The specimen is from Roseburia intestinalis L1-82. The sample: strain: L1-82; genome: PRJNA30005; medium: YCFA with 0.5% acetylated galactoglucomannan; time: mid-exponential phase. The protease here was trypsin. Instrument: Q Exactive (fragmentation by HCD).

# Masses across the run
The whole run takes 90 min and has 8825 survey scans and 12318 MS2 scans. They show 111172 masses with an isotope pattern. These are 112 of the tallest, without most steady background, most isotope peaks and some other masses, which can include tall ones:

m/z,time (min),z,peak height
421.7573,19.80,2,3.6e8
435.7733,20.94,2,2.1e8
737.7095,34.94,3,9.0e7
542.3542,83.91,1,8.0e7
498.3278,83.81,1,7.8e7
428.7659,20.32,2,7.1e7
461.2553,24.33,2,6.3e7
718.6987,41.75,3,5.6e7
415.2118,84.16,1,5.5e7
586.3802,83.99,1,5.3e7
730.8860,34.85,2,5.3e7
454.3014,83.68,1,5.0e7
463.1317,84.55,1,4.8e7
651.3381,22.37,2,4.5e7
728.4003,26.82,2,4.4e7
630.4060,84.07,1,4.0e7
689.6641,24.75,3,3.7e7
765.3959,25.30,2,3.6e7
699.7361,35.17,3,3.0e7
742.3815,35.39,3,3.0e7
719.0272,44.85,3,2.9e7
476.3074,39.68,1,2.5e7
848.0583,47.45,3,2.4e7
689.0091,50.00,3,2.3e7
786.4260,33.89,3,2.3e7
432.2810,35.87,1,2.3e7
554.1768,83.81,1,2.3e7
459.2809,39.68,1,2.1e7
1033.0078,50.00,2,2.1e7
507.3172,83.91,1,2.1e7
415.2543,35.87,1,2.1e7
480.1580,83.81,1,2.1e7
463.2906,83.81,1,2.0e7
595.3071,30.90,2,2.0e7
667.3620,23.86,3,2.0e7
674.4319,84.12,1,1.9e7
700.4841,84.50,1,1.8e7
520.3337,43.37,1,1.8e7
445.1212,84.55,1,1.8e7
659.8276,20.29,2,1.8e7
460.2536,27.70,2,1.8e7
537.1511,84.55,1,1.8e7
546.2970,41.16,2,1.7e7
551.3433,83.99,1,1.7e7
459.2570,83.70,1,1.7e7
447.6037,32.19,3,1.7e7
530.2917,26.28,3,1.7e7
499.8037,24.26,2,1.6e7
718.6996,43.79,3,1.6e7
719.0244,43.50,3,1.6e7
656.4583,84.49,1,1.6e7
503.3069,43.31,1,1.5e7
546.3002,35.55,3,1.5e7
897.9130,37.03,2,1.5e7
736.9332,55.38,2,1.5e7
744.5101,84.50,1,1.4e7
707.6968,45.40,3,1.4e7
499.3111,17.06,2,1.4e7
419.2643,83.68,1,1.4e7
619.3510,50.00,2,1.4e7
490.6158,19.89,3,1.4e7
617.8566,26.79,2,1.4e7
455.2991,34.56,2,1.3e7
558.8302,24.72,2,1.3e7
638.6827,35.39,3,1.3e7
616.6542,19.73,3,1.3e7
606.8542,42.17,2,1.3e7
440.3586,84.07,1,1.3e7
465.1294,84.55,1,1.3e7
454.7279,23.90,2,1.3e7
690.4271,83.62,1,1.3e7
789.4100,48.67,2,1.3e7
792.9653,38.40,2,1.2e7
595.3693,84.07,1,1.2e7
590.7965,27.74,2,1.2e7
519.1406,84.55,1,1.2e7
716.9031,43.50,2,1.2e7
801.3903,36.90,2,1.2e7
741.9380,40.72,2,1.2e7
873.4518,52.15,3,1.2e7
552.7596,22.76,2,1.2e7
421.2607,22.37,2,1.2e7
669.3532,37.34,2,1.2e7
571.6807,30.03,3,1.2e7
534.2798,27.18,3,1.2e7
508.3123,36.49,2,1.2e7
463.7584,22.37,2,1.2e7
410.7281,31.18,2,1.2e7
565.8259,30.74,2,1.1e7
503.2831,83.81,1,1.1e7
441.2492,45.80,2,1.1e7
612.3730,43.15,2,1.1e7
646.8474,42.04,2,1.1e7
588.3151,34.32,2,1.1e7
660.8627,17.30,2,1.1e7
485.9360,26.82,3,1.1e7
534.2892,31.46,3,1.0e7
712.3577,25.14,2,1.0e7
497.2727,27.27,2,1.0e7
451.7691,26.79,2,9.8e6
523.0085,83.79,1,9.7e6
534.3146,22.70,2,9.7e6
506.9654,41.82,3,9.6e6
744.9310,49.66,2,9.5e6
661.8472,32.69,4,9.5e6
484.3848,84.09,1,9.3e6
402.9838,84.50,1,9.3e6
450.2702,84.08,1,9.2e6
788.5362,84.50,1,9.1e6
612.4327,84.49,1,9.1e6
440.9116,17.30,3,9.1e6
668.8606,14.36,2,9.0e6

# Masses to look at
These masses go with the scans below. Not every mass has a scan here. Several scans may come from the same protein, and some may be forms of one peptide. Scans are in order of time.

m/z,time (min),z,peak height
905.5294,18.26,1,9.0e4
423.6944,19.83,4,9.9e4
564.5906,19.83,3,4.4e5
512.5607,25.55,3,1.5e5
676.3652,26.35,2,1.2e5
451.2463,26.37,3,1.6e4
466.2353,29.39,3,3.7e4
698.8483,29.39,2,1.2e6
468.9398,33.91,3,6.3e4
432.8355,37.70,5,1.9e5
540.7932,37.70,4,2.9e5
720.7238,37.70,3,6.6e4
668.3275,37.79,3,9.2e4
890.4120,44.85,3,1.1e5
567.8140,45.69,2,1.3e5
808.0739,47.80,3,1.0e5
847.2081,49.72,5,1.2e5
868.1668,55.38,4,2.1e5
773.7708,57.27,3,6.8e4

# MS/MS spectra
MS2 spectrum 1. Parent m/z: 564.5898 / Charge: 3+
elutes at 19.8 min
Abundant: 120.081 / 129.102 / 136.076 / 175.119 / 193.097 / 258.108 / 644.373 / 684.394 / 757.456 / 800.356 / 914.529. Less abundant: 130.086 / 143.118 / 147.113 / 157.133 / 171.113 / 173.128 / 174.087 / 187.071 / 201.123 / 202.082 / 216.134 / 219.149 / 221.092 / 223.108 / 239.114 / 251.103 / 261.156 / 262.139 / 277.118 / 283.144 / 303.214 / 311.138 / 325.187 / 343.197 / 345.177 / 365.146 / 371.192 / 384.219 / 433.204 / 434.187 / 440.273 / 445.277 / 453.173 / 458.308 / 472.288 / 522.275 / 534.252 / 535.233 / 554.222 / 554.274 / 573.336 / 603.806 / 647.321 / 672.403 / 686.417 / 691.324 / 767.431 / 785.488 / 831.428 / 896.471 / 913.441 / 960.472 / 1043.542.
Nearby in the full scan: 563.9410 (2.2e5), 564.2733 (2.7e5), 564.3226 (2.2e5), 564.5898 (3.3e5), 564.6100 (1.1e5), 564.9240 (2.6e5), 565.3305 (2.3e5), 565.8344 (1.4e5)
First choice: GYNSYFEM(+15.99)PFHKR (probable, 90%)
Peak identities: imm(F) = 120.081; imm(Y) = 136.076; y1 = 175.119; a2 = 193.097; b2 = 221.092; y2 = 303.214; YNS internal = 365.146; y3 = 440.273; y8-CH4SO(2+) = 522.275; y8(2+) = 554.274; y5 = 684.394; y6-CH4SO = 767.431; y6 = 831.428; y7-CH4SO = 896.471; y7 = 960.472; y8-CH4SO = 1043.542

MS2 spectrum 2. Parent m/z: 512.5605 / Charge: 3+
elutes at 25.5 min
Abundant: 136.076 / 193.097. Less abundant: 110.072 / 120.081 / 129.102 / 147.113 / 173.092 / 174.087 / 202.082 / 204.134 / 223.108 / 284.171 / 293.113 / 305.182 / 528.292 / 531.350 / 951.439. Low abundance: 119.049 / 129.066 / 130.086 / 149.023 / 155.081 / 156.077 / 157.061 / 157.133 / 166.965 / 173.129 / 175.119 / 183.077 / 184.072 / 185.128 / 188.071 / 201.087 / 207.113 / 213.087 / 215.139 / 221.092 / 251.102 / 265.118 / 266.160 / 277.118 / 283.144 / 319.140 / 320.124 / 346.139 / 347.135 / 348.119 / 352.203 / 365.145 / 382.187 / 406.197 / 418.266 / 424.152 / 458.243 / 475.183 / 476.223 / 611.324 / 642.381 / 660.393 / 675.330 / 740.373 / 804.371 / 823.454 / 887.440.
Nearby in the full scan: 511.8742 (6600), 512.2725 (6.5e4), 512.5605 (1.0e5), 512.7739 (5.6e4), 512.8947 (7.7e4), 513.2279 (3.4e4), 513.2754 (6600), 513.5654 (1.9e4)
Against scan 1, the neutral mass is about 156.09 Da lighter. Shared peaks include scan 1's b2. Moved by the same mass, divided by the ion's charge: scan 1's y6 to 675.330 (y5 here), y7 to 804.371 (y6 here), y8(2+) to 476.223 (y7(2+) here).
First choice: GYNSYFEM(+15.99)PFHK (confident, 99%)
Peak identities: imm(H) = 110.072; imm(F) = 120.081; y1-H2O = 129.102; y1-NH3 = 130.086; imm(Y) = 136.076; y1 = 147.113; NS-CO internal = 174.087; NS-H2O internal = 184.072; a2 = 193.097; NS internal = 202.082; b2 = 221.092; SY-CO internal = 223.108; SY internal = 251.102; y2-H2O = 266.160; FE internal = 277.118; y2 = 284.171; YNS-H2O internal = 347.135; YNS internal = 365.145; PFH internal = 382.187; FEM(+15.99) internal = 424.152; y7(2+) = 476.223; y4 = 528.292; y5 = 675.330; y6-CH4SO = 740.373; y6 = 804.371; y7-CH4SO = 887.440; y7 = 951.439
Apparently also in the isolation window: EAYELLTGK (2+), giving b2 = 201.087; y2 = 204.134; y3 = 305.182; y4 = 418.266; y5 = 531.350; y6 = 660.393; y7 = 823.454

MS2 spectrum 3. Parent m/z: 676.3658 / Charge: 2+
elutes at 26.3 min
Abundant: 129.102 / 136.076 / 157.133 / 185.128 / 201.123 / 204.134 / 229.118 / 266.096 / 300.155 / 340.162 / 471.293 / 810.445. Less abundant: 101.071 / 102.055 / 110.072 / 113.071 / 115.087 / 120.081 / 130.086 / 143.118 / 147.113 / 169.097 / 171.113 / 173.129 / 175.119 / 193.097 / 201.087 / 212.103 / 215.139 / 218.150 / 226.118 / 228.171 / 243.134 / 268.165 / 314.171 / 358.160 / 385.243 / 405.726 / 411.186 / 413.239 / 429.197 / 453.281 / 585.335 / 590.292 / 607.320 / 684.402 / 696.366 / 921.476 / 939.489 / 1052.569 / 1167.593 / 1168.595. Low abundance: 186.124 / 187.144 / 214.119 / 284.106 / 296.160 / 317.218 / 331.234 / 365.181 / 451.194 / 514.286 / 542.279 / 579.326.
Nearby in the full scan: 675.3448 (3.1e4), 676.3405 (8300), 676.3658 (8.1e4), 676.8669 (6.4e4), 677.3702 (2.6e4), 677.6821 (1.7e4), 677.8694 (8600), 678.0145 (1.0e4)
First choice: ALDIEPQNPGIGK (confident, 99%)
Peak identities: imm(Q) = 101.071; imm(E) = 102.055; y1-H2O = 129.102; y1-NH3 = 130.086; GI-CO internal = 143.118; y1 = 147.113; a2 = 157.133; GI internal = 171.113; b2 = 185.128; y2-H2O = 186.124; LD-CO internal = 201.123; y2 = 204.134; NP internal = 212.103; IE-CO internal = 215.139; PQ internal = 226.118; LD internal = 229.118; IE internal = 243.134; PGI internal = 268.165; b3 = 300.155; y3 = 317.218; PQN internal = 340.162; DIE internal = 358.160; a4 = 385.243; y8(2+) = 405.726; b4 = 413.239; y5 = 471.293; a5 = 514.286; b5 = 542.279; y6 = 585.335; PQNPGI internal = 607.320; y7-NH3 = 696.366; y8 = 810.445; y9-H2O = 921.476; y9 = 939.489; y10 = 1052.569; y11 = 1167.593; y11 13C = 1168.595

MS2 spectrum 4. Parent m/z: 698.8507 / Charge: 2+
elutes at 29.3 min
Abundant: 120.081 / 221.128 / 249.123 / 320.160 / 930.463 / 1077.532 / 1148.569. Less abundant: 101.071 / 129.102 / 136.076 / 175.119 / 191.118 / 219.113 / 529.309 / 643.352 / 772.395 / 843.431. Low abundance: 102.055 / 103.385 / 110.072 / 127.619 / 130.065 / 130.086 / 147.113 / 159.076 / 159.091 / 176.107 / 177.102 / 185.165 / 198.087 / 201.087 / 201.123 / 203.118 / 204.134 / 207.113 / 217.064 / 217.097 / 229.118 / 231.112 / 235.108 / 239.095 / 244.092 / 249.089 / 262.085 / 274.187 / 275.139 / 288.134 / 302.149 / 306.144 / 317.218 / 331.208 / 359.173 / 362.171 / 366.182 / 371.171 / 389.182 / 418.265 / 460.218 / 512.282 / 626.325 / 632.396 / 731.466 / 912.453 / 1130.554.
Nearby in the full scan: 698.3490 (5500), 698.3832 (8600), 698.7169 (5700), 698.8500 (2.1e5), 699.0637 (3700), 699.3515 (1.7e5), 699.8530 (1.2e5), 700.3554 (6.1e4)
First choice: TFAFSAENPTGVR (confident, 99%)
Peak identities: imm(E) = 102.055; imm(F) = 120.081; SA internal = 159.076; y1 = 175.119; FA-CO internal = 191.118; AE internal = 201.087; FS-CO internal = 207.113; FS-H2O internal = 217.097; FA internal = 219.113; a2 = 221.128; b2-H2O = 231.112; FS internal = 235.108; EN internal = 244.092; b2 = 249.123; y2 = 274.187; AFS-H2O internal = 288.134; b3-H2O = 302.149; AFS internal = 306.144; b3 = 320.160; y3 = 331.208; FAF internal = 366.182; y5-NH3 = 512.282; y5 = 529.309; y6-NH3 = 626.325; y6 = 643.352; y7 = 772.395; y8 = 843.431; y9-H2O = 912.453; y9 = 930.463; y10 = 1077.532; y11-H2O = 1130.554; y11 = 1148.569

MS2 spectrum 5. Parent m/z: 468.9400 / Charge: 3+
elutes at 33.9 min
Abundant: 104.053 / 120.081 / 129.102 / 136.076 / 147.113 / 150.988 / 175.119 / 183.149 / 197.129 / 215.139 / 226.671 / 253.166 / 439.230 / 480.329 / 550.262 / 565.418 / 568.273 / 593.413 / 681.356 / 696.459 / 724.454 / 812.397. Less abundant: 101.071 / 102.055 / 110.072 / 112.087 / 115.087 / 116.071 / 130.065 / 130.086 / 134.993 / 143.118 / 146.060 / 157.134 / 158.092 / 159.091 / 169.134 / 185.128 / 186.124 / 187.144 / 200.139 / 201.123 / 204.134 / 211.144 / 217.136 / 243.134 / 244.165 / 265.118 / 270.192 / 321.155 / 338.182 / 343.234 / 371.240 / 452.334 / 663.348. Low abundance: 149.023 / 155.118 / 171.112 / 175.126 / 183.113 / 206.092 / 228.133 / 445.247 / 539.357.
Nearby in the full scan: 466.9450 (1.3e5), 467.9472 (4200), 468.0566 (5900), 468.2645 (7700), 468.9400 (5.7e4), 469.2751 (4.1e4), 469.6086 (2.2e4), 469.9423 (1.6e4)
First choice: LRPILMLETYR (confident, 99%)
Peak identities: imm(E) = 102.055; imm(M) = 104.053; imm(R-NH3) = 112.087; imm(Y) = 136.076; y1-NH3 = 158.092; y1 = 175.119; PI-CO internal = 183.149; PI internal = 211.144; LE-CO internal = 215.139; LE internal = 243.134; b2-NH3 = 253.166; TY internal = 265.118; b2 = 270.192; y2-NH3 = 321.155; y2 = 338.182; y3 = 439.230; a4 = 452.334; b4 = 480.329; y4-H2O = 550.262; a5 = 565.418; y4 = 568.273; b5 = 593.413; y5-H2O = 663.348; y5 = 681.356; a6 = 696.459; b6 = 724.454; y6 = 812.397

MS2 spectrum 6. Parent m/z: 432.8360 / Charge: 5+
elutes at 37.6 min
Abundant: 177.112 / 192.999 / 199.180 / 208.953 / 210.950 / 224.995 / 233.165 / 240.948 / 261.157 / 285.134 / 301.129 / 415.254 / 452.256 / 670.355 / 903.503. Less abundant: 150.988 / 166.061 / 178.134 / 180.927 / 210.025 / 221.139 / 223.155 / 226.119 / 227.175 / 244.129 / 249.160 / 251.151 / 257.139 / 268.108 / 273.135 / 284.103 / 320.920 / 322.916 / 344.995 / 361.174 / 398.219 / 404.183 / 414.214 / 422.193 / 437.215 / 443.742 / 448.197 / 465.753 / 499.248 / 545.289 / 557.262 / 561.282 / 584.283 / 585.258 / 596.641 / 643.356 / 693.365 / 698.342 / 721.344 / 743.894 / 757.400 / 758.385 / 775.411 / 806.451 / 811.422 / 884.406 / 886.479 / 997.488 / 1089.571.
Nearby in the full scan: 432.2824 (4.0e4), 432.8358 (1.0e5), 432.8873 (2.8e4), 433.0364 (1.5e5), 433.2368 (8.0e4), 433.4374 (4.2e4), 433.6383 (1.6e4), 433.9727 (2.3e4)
First choice: FLLYHFHIADPIRFENK (probable, 90%)
Peak identities: a2 = 233.165; y2-NH3 = 244.129; b2 = 261.157; FHI internal = 398.219; LYH internal = 414.214; HFH internal = 422.193; HIAD internal = 437.215; y7-NH3(2+) = 443.742; YHF internal = 448.197; y7(2+) = 452.256; y9(2+) = 545.289; LYHF internal = 561.282; YHFH internal = 585.258; PIRFE internal = 643.356; y11(2+) = 670.355; y5 = 693.365; y12(2+) = 743.894; PIRFEN internal = 757.400; y6 = 806.451; y7-NH3 = 886.479; y7 = 903.503; y9 = 1089.571

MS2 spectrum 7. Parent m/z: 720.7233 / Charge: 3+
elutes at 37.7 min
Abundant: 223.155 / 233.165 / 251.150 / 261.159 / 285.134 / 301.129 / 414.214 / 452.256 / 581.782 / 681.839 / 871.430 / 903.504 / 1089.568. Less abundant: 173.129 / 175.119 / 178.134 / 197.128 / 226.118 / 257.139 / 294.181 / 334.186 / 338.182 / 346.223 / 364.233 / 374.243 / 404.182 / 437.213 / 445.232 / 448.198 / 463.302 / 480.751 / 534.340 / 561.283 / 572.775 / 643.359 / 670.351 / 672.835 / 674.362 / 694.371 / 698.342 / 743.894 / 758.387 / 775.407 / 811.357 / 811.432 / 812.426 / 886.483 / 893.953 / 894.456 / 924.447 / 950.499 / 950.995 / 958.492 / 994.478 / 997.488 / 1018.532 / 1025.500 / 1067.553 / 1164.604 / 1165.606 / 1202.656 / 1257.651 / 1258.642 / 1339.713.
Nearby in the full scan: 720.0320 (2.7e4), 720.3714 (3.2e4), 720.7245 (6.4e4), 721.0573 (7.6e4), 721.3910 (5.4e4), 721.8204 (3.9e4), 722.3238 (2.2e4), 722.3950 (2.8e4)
The same neutral mass as scan 6, in a different charge state and at about the same time. Shared peaks include scan 6's b2, y7, y7(2+), y9 and y12(2+).
First choice: FLLYHFHIADPIRFENK (confident, 99%)
Peak identities: HI-CO internal = 223.155; a2 = 233.165; HI internal = 251.150; HF-CO internal = 257.139; b2 = 261.159; HF internal = 285.134; YH internal = 301.129; y5-H2O(2+) = 338.182; b3 = 374.243; LYH internal = 414.214; HIAD internal = 437.213; YHF internal = 448.198; y7(2+) = 452.256; LYHF internal = 561.283; PIRFE internal = 643.359; b5 = 674.362; y12(2+) = 743.894; y13(2+) = 812.426; y7-NH3 = 886.483; y14(2+) = 893.953; y14(2+) 13C = 894.456; y7 = 903.504; b15(2+) = 950.499; b15(2+) 13C = 950.995; b7 = 958.492; y8 = 1018.532; y9 = 1089.568; y10 = 1202.656; b10 = 1257.651; y11 = 1339.713

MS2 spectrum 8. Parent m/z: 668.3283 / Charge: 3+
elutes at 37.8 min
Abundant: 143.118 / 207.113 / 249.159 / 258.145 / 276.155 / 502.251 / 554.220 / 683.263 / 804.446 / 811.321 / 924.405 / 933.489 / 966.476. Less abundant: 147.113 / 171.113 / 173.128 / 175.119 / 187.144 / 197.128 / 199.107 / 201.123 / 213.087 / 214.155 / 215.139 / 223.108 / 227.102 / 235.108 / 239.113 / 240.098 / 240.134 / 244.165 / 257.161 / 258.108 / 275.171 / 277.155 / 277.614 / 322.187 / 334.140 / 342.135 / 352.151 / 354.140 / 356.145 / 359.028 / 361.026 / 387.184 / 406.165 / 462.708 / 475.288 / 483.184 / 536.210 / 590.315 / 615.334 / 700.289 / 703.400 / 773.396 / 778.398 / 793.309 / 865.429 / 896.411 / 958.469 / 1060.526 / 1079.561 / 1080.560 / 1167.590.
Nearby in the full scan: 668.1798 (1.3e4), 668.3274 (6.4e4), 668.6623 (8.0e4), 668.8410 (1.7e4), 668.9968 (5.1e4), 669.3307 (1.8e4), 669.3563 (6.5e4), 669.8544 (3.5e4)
First choice: HTDEAEQIITSYLPEEK (confident, 99%)
Peak identities: y1 = 147.113; IT-CO internal = 187.144; IT-H2O internal = 197.128; PE-CO internal = 199.107; IT internal = 215.139; PE internal = 227.102; b2 = 239.113; EQ-H2O internal = 240.098; YL-CO internal = 249.159; EQ internal = 258.108; y2-H2O = 258.145; y2 = 276.155; YL internal = 277.155; b5(2+) = 277.614; TSY-H2O internal = 334.140; b6(2+) = 342.135; TSY internal = 352.151; b3 = 354.140; PEE internal = 356.145; y3-H2O = 387.184; b7(2+) = 406.165; b8(2+) = 462.708; b4 = 483.184; y4 = 502.251; b5-H2O = 536.210; b5 = 554.220; y5 = 615.334; b6 = 683.263; y6 = 778.398; b7-H2O = 793.309; b7 = 811.321; y7 = 865.429; a8 = 896.411; b8 = 924.405; y8 = 966.476; y9 = 1079.561; y9 13C = 1080.560

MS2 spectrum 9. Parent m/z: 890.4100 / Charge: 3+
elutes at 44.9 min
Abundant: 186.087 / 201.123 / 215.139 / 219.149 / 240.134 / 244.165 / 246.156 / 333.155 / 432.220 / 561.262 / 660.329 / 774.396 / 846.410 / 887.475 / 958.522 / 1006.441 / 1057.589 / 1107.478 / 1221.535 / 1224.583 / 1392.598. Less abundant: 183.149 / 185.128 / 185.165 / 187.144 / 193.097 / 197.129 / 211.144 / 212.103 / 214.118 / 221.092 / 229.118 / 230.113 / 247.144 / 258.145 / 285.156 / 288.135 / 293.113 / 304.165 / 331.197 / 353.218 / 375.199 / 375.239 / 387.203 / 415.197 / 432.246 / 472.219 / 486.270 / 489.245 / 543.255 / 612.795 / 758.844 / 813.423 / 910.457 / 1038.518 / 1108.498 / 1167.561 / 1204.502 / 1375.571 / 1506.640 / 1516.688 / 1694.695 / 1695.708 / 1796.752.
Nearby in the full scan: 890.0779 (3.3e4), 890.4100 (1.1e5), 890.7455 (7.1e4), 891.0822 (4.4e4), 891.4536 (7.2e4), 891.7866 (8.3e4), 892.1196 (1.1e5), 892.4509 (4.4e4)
First choice: GQFVGVTLATGMN(+0.98)GNNTC(+57.02)WVEGEAR (unlikely, 20%) or GQFVGVTLATGMNGNNTC(+57.02)WVEGEAR via the M+1 peak (unlikely, 20%)
The extra dalton could be deamidation or an isotope peak.
Peak identities for the first candidate: LA internal = 185.128; b2 = 186.087; TL-CO internal = 187.144; TL-H2O internal = 197.129; VT internal = 201.123; ATG-H2O internal = 212.103; TL internal = 215.139; FV-CO internal = 219.149; VE internal = 229.118; ATG internal = 230.113; GVT-H2O internal = 240.134; y2 = 246.156; FV internal = 247.144; GVT internal = 258.145; FVG internal = 304.165; b3 = 333.155; y3 = 375.199; b4-NH3 = 415.197; b4 = 432.220; b5-NH3 = 472.219; b5 = 489.245; y5-H2O = 543.255; y5 = 561.262; y6 = 660.329; y7 = 846.410; y8 = 1006.441; y9 = 1107.478; y10-NH3 = 1204.502; y10 = 1221.535; y12-NH3 = 1375.571; y12 = 1392.598

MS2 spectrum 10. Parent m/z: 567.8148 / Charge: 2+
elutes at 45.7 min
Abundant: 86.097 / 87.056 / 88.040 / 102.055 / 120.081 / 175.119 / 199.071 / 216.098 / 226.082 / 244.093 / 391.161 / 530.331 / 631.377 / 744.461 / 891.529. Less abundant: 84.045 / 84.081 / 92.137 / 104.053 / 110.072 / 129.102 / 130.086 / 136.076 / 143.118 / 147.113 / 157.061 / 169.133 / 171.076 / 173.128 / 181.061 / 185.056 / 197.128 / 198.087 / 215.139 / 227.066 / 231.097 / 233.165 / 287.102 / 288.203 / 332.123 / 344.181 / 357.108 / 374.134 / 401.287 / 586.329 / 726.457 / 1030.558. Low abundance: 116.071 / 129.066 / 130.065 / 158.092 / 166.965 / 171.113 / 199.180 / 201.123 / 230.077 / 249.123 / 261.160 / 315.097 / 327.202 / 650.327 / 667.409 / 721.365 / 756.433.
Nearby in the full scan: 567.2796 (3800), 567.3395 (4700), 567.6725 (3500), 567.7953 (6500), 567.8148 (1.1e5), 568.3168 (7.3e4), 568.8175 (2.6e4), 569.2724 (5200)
First choice: NEFLTELLR (confident, 99%)
Peak identities: imm(E-H2O) = 84.045; imm(L/I) = 86.097; a1 = 87.056; imm(E) = 102.055; imm(F) = 120.081; y1-NH3 = 158.092; y1 = 175.119; LT-H2O internal = 197.128; LT internal = 215.139; a2 = 216.098; b2-H2O = 226.082; b2-NH3 = 227.066; TE internal = 231.097; FL-CO internal = 233.165; b2 = 244.093; FL internal = 261.160; y2 = 288.203; LTE internal = 344.181; b3-NH3 = 374.134; b3 = 391.161; y3 = 401.287; y4 = 530.331; y5 = 631.377; y6-H2O = 726.457; y6 = 744.461; y7 = 891.529

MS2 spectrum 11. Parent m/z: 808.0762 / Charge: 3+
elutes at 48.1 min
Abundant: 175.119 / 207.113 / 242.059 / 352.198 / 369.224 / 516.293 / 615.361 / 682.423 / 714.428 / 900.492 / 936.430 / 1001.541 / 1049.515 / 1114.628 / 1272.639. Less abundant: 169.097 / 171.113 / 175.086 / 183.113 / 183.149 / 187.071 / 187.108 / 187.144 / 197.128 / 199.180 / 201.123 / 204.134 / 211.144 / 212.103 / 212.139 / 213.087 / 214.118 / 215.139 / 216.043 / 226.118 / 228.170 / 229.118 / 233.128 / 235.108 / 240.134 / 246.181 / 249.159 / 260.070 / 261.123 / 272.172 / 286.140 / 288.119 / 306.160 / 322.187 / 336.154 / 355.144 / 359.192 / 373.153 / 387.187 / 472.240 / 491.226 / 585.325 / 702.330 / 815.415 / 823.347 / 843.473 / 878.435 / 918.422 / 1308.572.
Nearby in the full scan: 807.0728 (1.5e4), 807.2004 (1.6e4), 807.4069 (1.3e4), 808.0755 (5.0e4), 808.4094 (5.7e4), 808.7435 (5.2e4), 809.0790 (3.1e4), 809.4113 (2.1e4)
First choice: no confident match

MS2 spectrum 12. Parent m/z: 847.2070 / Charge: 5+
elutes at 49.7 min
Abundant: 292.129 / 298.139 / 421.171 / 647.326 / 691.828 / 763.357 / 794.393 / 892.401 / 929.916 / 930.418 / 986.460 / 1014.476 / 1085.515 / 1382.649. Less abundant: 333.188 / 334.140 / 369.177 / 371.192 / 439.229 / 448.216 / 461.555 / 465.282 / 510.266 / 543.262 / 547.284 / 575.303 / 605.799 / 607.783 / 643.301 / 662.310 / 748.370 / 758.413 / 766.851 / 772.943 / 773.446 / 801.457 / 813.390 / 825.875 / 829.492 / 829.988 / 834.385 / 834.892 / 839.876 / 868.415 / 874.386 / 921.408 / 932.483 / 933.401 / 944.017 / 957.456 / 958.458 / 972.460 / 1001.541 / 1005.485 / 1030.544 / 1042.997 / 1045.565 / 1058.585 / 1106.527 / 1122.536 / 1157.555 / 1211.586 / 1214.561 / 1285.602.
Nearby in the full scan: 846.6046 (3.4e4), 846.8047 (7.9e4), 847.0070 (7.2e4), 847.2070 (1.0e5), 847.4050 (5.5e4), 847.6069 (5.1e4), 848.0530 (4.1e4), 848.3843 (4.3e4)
First choice: ITM(+15.99)ENRGDKDENLYYIITGAYQEIPAEAGYFHATYR via the M+3 peak (probable, 85%)
Peak identities: YQ internal = 292.129; PAE internal = 298.139; PAEA internal = 369.177; QEI internal = 371.192; YQE internal = 421.171; y3 = 439.229; y12(3+) = 461.555; y4 = 510.266; y9(2+) = 543.262; y10(2+) = 607.783; y11(2+) = 643.301; y5 = 647.326; y12(2+) = 691.828; y13(2+) = 748.370; b13(2+) = 766.851; y6 = 794.393; b14-NH3(2+) = 839.876; y15-NH3(2+) = 868.415; b15-NH3(2+) = 921.408; b15(2+) = 929.916; b15(2+) 13C = 930.418; b8 = 933.401; y7 = 957.456; y16(2+) = 958.458; b16(2+) = 986.460; y8 = 1014.476; b17(2+) = 1042.997; y9 = 1085.515; b20(2+) = 1157.555; y10 = 1214.561; y11 = 1285.602; y12 = 1382.649

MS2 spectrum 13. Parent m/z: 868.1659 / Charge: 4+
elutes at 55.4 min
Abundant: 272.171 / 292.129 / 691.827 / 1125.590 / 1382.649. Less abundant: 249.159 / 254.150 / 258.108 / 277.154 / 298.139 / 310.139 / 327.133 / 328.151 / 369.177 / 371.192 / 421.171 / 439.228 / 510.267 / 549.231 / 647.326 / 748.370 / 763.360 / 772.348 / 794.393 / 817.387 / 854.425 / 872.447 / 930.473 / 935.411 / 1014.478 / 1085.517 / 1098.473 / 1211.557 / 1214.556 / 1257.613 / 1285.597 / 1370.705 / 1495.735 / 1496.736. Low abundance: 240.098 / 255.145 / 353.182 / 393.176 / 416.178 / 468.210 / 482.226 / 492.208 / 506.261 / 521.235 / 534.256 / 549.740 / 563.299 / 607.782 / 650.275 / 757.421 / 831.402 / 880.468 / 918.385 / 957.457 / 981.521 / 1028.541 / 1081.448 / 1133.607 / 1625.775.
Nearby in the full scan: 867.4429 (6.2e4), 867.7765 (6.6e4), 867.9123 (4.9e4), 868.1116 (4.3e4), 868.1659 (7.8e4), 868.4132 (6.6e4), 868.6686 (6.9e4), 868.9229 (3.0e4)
First choice: GDKDENLYYIITGAYQEIPAEAGYFHATYR via the M+1 peak (probable, 90%) or GDKDENLYYIITGAYQ(+0.98)EIPAEAGYFHATYR (unlikely, 10%)
The extra dalton could be deamidation or an isotope peak.
Peak identities for the first candidate: QE-H2O internal = 240.098; LY-CO internal = 249.159; QE internal = 258.108; LY internal = 277.154; YQ internal = 292.129; PAE internal = 298.139; YY internal = 327.133; QEI-H2O internal = 353.182; PAEA internal = 369.177; QEI internal = 371.192; TGAY internal = 393.176; b4 = 416.178; YQE internal = 421.171; y3 = 439.228; b8(2+) = 468.210; AYQE internal = 492.208; y4 = 510.267; y9-H2O(2+) = 534.256; b9(2+) = 549.740; y10(2+) = 607.782; y5 = 647.326; y12(2+) = 691.827; y13(2+) = 748.370; b7 = 772.348; y6 = 794.393; b8-NH3 = 918.385; b8 = 935.411; y7 = 957.457; y8 = 1014.478; b9-NH3 = 1081.448; y9 = 1085.517; b9 = 1098.473; b10 = 1211.557; y10 = 1214.556; y11 = 1285.597; y12 = 1382.649; y13 = 1495.735; y13 13C = 1496.736

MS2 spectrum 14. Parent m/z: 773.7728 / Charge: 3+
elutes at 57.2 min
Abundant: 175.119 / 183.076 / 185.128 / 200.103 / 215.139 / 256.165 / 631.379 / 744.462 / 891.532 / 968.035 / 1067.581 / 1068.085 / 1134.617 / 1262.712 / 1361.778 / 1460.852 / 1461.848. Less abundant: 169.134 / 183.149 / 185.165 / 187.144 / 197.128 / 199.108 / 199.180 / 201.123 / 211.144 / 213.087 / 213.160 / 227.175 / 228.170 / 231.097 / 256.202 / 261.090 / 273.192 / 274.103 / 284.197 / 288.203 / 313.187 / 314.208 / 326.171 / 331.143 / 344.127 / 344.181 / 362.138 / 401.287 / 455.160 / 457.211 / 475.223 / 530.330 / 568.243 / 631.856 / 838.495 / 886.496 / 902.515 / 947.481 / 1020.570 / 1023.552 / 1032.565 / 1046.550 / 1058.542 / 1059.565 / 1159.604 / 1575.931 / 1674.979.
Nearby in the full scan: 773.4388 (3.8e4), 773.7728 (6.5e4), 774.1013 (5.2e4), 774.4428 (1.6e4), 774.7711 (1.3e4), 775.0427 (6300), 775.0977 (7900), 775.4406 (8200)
First choice: AIAQMETLVVKNEFLTELLR via the M+1 peak (probable, 95%)
Peak identities: y1 = 175.119; b2 = 185.128; LV-CO internal = 185.165; TL-CO internal = 187.144; TL-H2O internal = 197.128; LL-CO internal = 199.180; AQ internal = 200.103; ET-H2O internal = 213.087; LV internal = 213.160; TL internal = 215.139; LL internal = 227.175; a3 = 228.170; ET internal = 231.097; b3 = 256.165; ME internal = 261.090; y2 = 288.203; IAQ internal = 313.187; TLV internal = 314.208; ETL-H2O internal = 326.171; AQM internal = 331.143; MET-H2O internal = 344.127; ETL internal = 344.181; MET internal = 362.138; y3 = 401.287; METL internal = 475.223; y4 = 530.330; y5 = 631.379; y10(2+) = 631.856; y6 = 744.462; y7 = 891.532; y15(2+) = 902.515; y16(2+) = 968.035; y8 = 1020.570; y17-NH3(2+) = 1023.552; y18(2+) = 1067.581; y18(2+) 13C = 1068.085; y9 = 1134.617; y10 = 1262.712; y11 = 1361.778; y12 = 1460.852; y12 13C = 1461.848; y14 = 1674.979

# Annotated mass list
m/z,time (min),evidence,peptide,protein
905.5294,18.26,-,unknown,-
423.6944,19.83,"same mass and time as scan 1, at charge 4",GYNSYFEM(+15.99)PFHKR,DUF2961 domain-containing protein (A0AAQ2UCZ2)
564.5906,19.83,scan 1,GYNSYFEM(+15.99)PFHKR,DUF2961 domain-containing protein (A0AAQ2UCZ2)
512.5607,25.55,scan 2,GYNSYFEM(+15.99)PFHK,DUF2961 domain-containing protein (A0AAQ2UCZ2)
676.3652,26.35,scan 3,ALDIEPQNPGIGK,Farnesyl diphosphate synthase (C7GCD1)
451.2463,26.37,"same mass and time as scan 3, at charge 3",ALDIEPQNPGIGK,Farnesyl diphosphate synthase (C7GCD1)
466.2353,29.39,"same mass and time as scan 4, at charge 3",TFAFSAENPTGVR,DUF2961 domain-containing protein (A0AAQ2UCZ2)
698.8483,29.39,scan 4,TFAFSAENPTGVR,DUF2961 domain-containing protein (A0AAQ2UCZ2)
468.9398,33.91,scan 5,LRPILMLETYR,Farnesyl diphosphate synthase (C7GCD1)
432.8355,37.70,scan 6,FLLYHFHIADPIRFENK,DUF2961 domain-containing protein (A0AAQ2UCZ2)
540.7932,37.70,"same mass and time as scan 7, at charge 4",FLLYHFHIADPIRFENK,DUF2961 domain-containing protein (A0AAQ2UCZ2)
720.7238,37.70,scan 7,FLLYHFHIADPIRFENK,DUF2961 domain-containing protein (A0AAQ2UCZ2)
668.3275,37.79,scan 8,HTDEAEQIITSYLPEEK,Farnesyl diphosphate synthase (C7GCD1)
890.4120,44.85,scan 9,GQFVGVTLATGMN(+0.98)GNNTC(+57.02)WVEGEAR (only a guess),"DUF2961 domain-containing protein (A0AAQ2UCZ2), if the peptide is right"
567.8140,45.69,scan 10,NEFLTELLR,Farnesyl diphosphate synthase (C7GCD1)
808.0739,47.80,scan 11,unknown,-
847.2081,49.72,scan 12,ITM(+15.99)ENRGDKDENLYYIITGAYQEIPAEAGYFHATYR via the M+3 peak,DUF2961 domain-containing protein (A0AAQ2UCZ2)
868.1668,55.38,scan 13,GDKDENLYYIITGAYQEIPAEAGYFHATYR via the M+1 peak,DUF2961 domain-containing protein (A0AAQ2UCZ2)
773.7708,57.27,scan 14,AIAQMETLVVKNEFLTELLR via the M+1 peak,Farnesyl diphosphate synthase (C7GCD1)

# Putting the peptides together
- Scans 1, 2, 4, 6, 7, 12 and 13: 6 peptides of DUF2961 domain-containing protein (RIL182_02966, A0AAQ2UCZ2). These scans cover residues 12-24, 124-136, 139-174 and 281-297 of its 342 residues. Scan 9 may belong here too.
- Scans 3, 5, 8, 10 and 14: 5 peptides of Farnesyl diphosphate synthase (RIL182_01733, C7GCD1). These scans cover residues 10-26, 47-57, 128-140 and 270-289 of its 296 residues.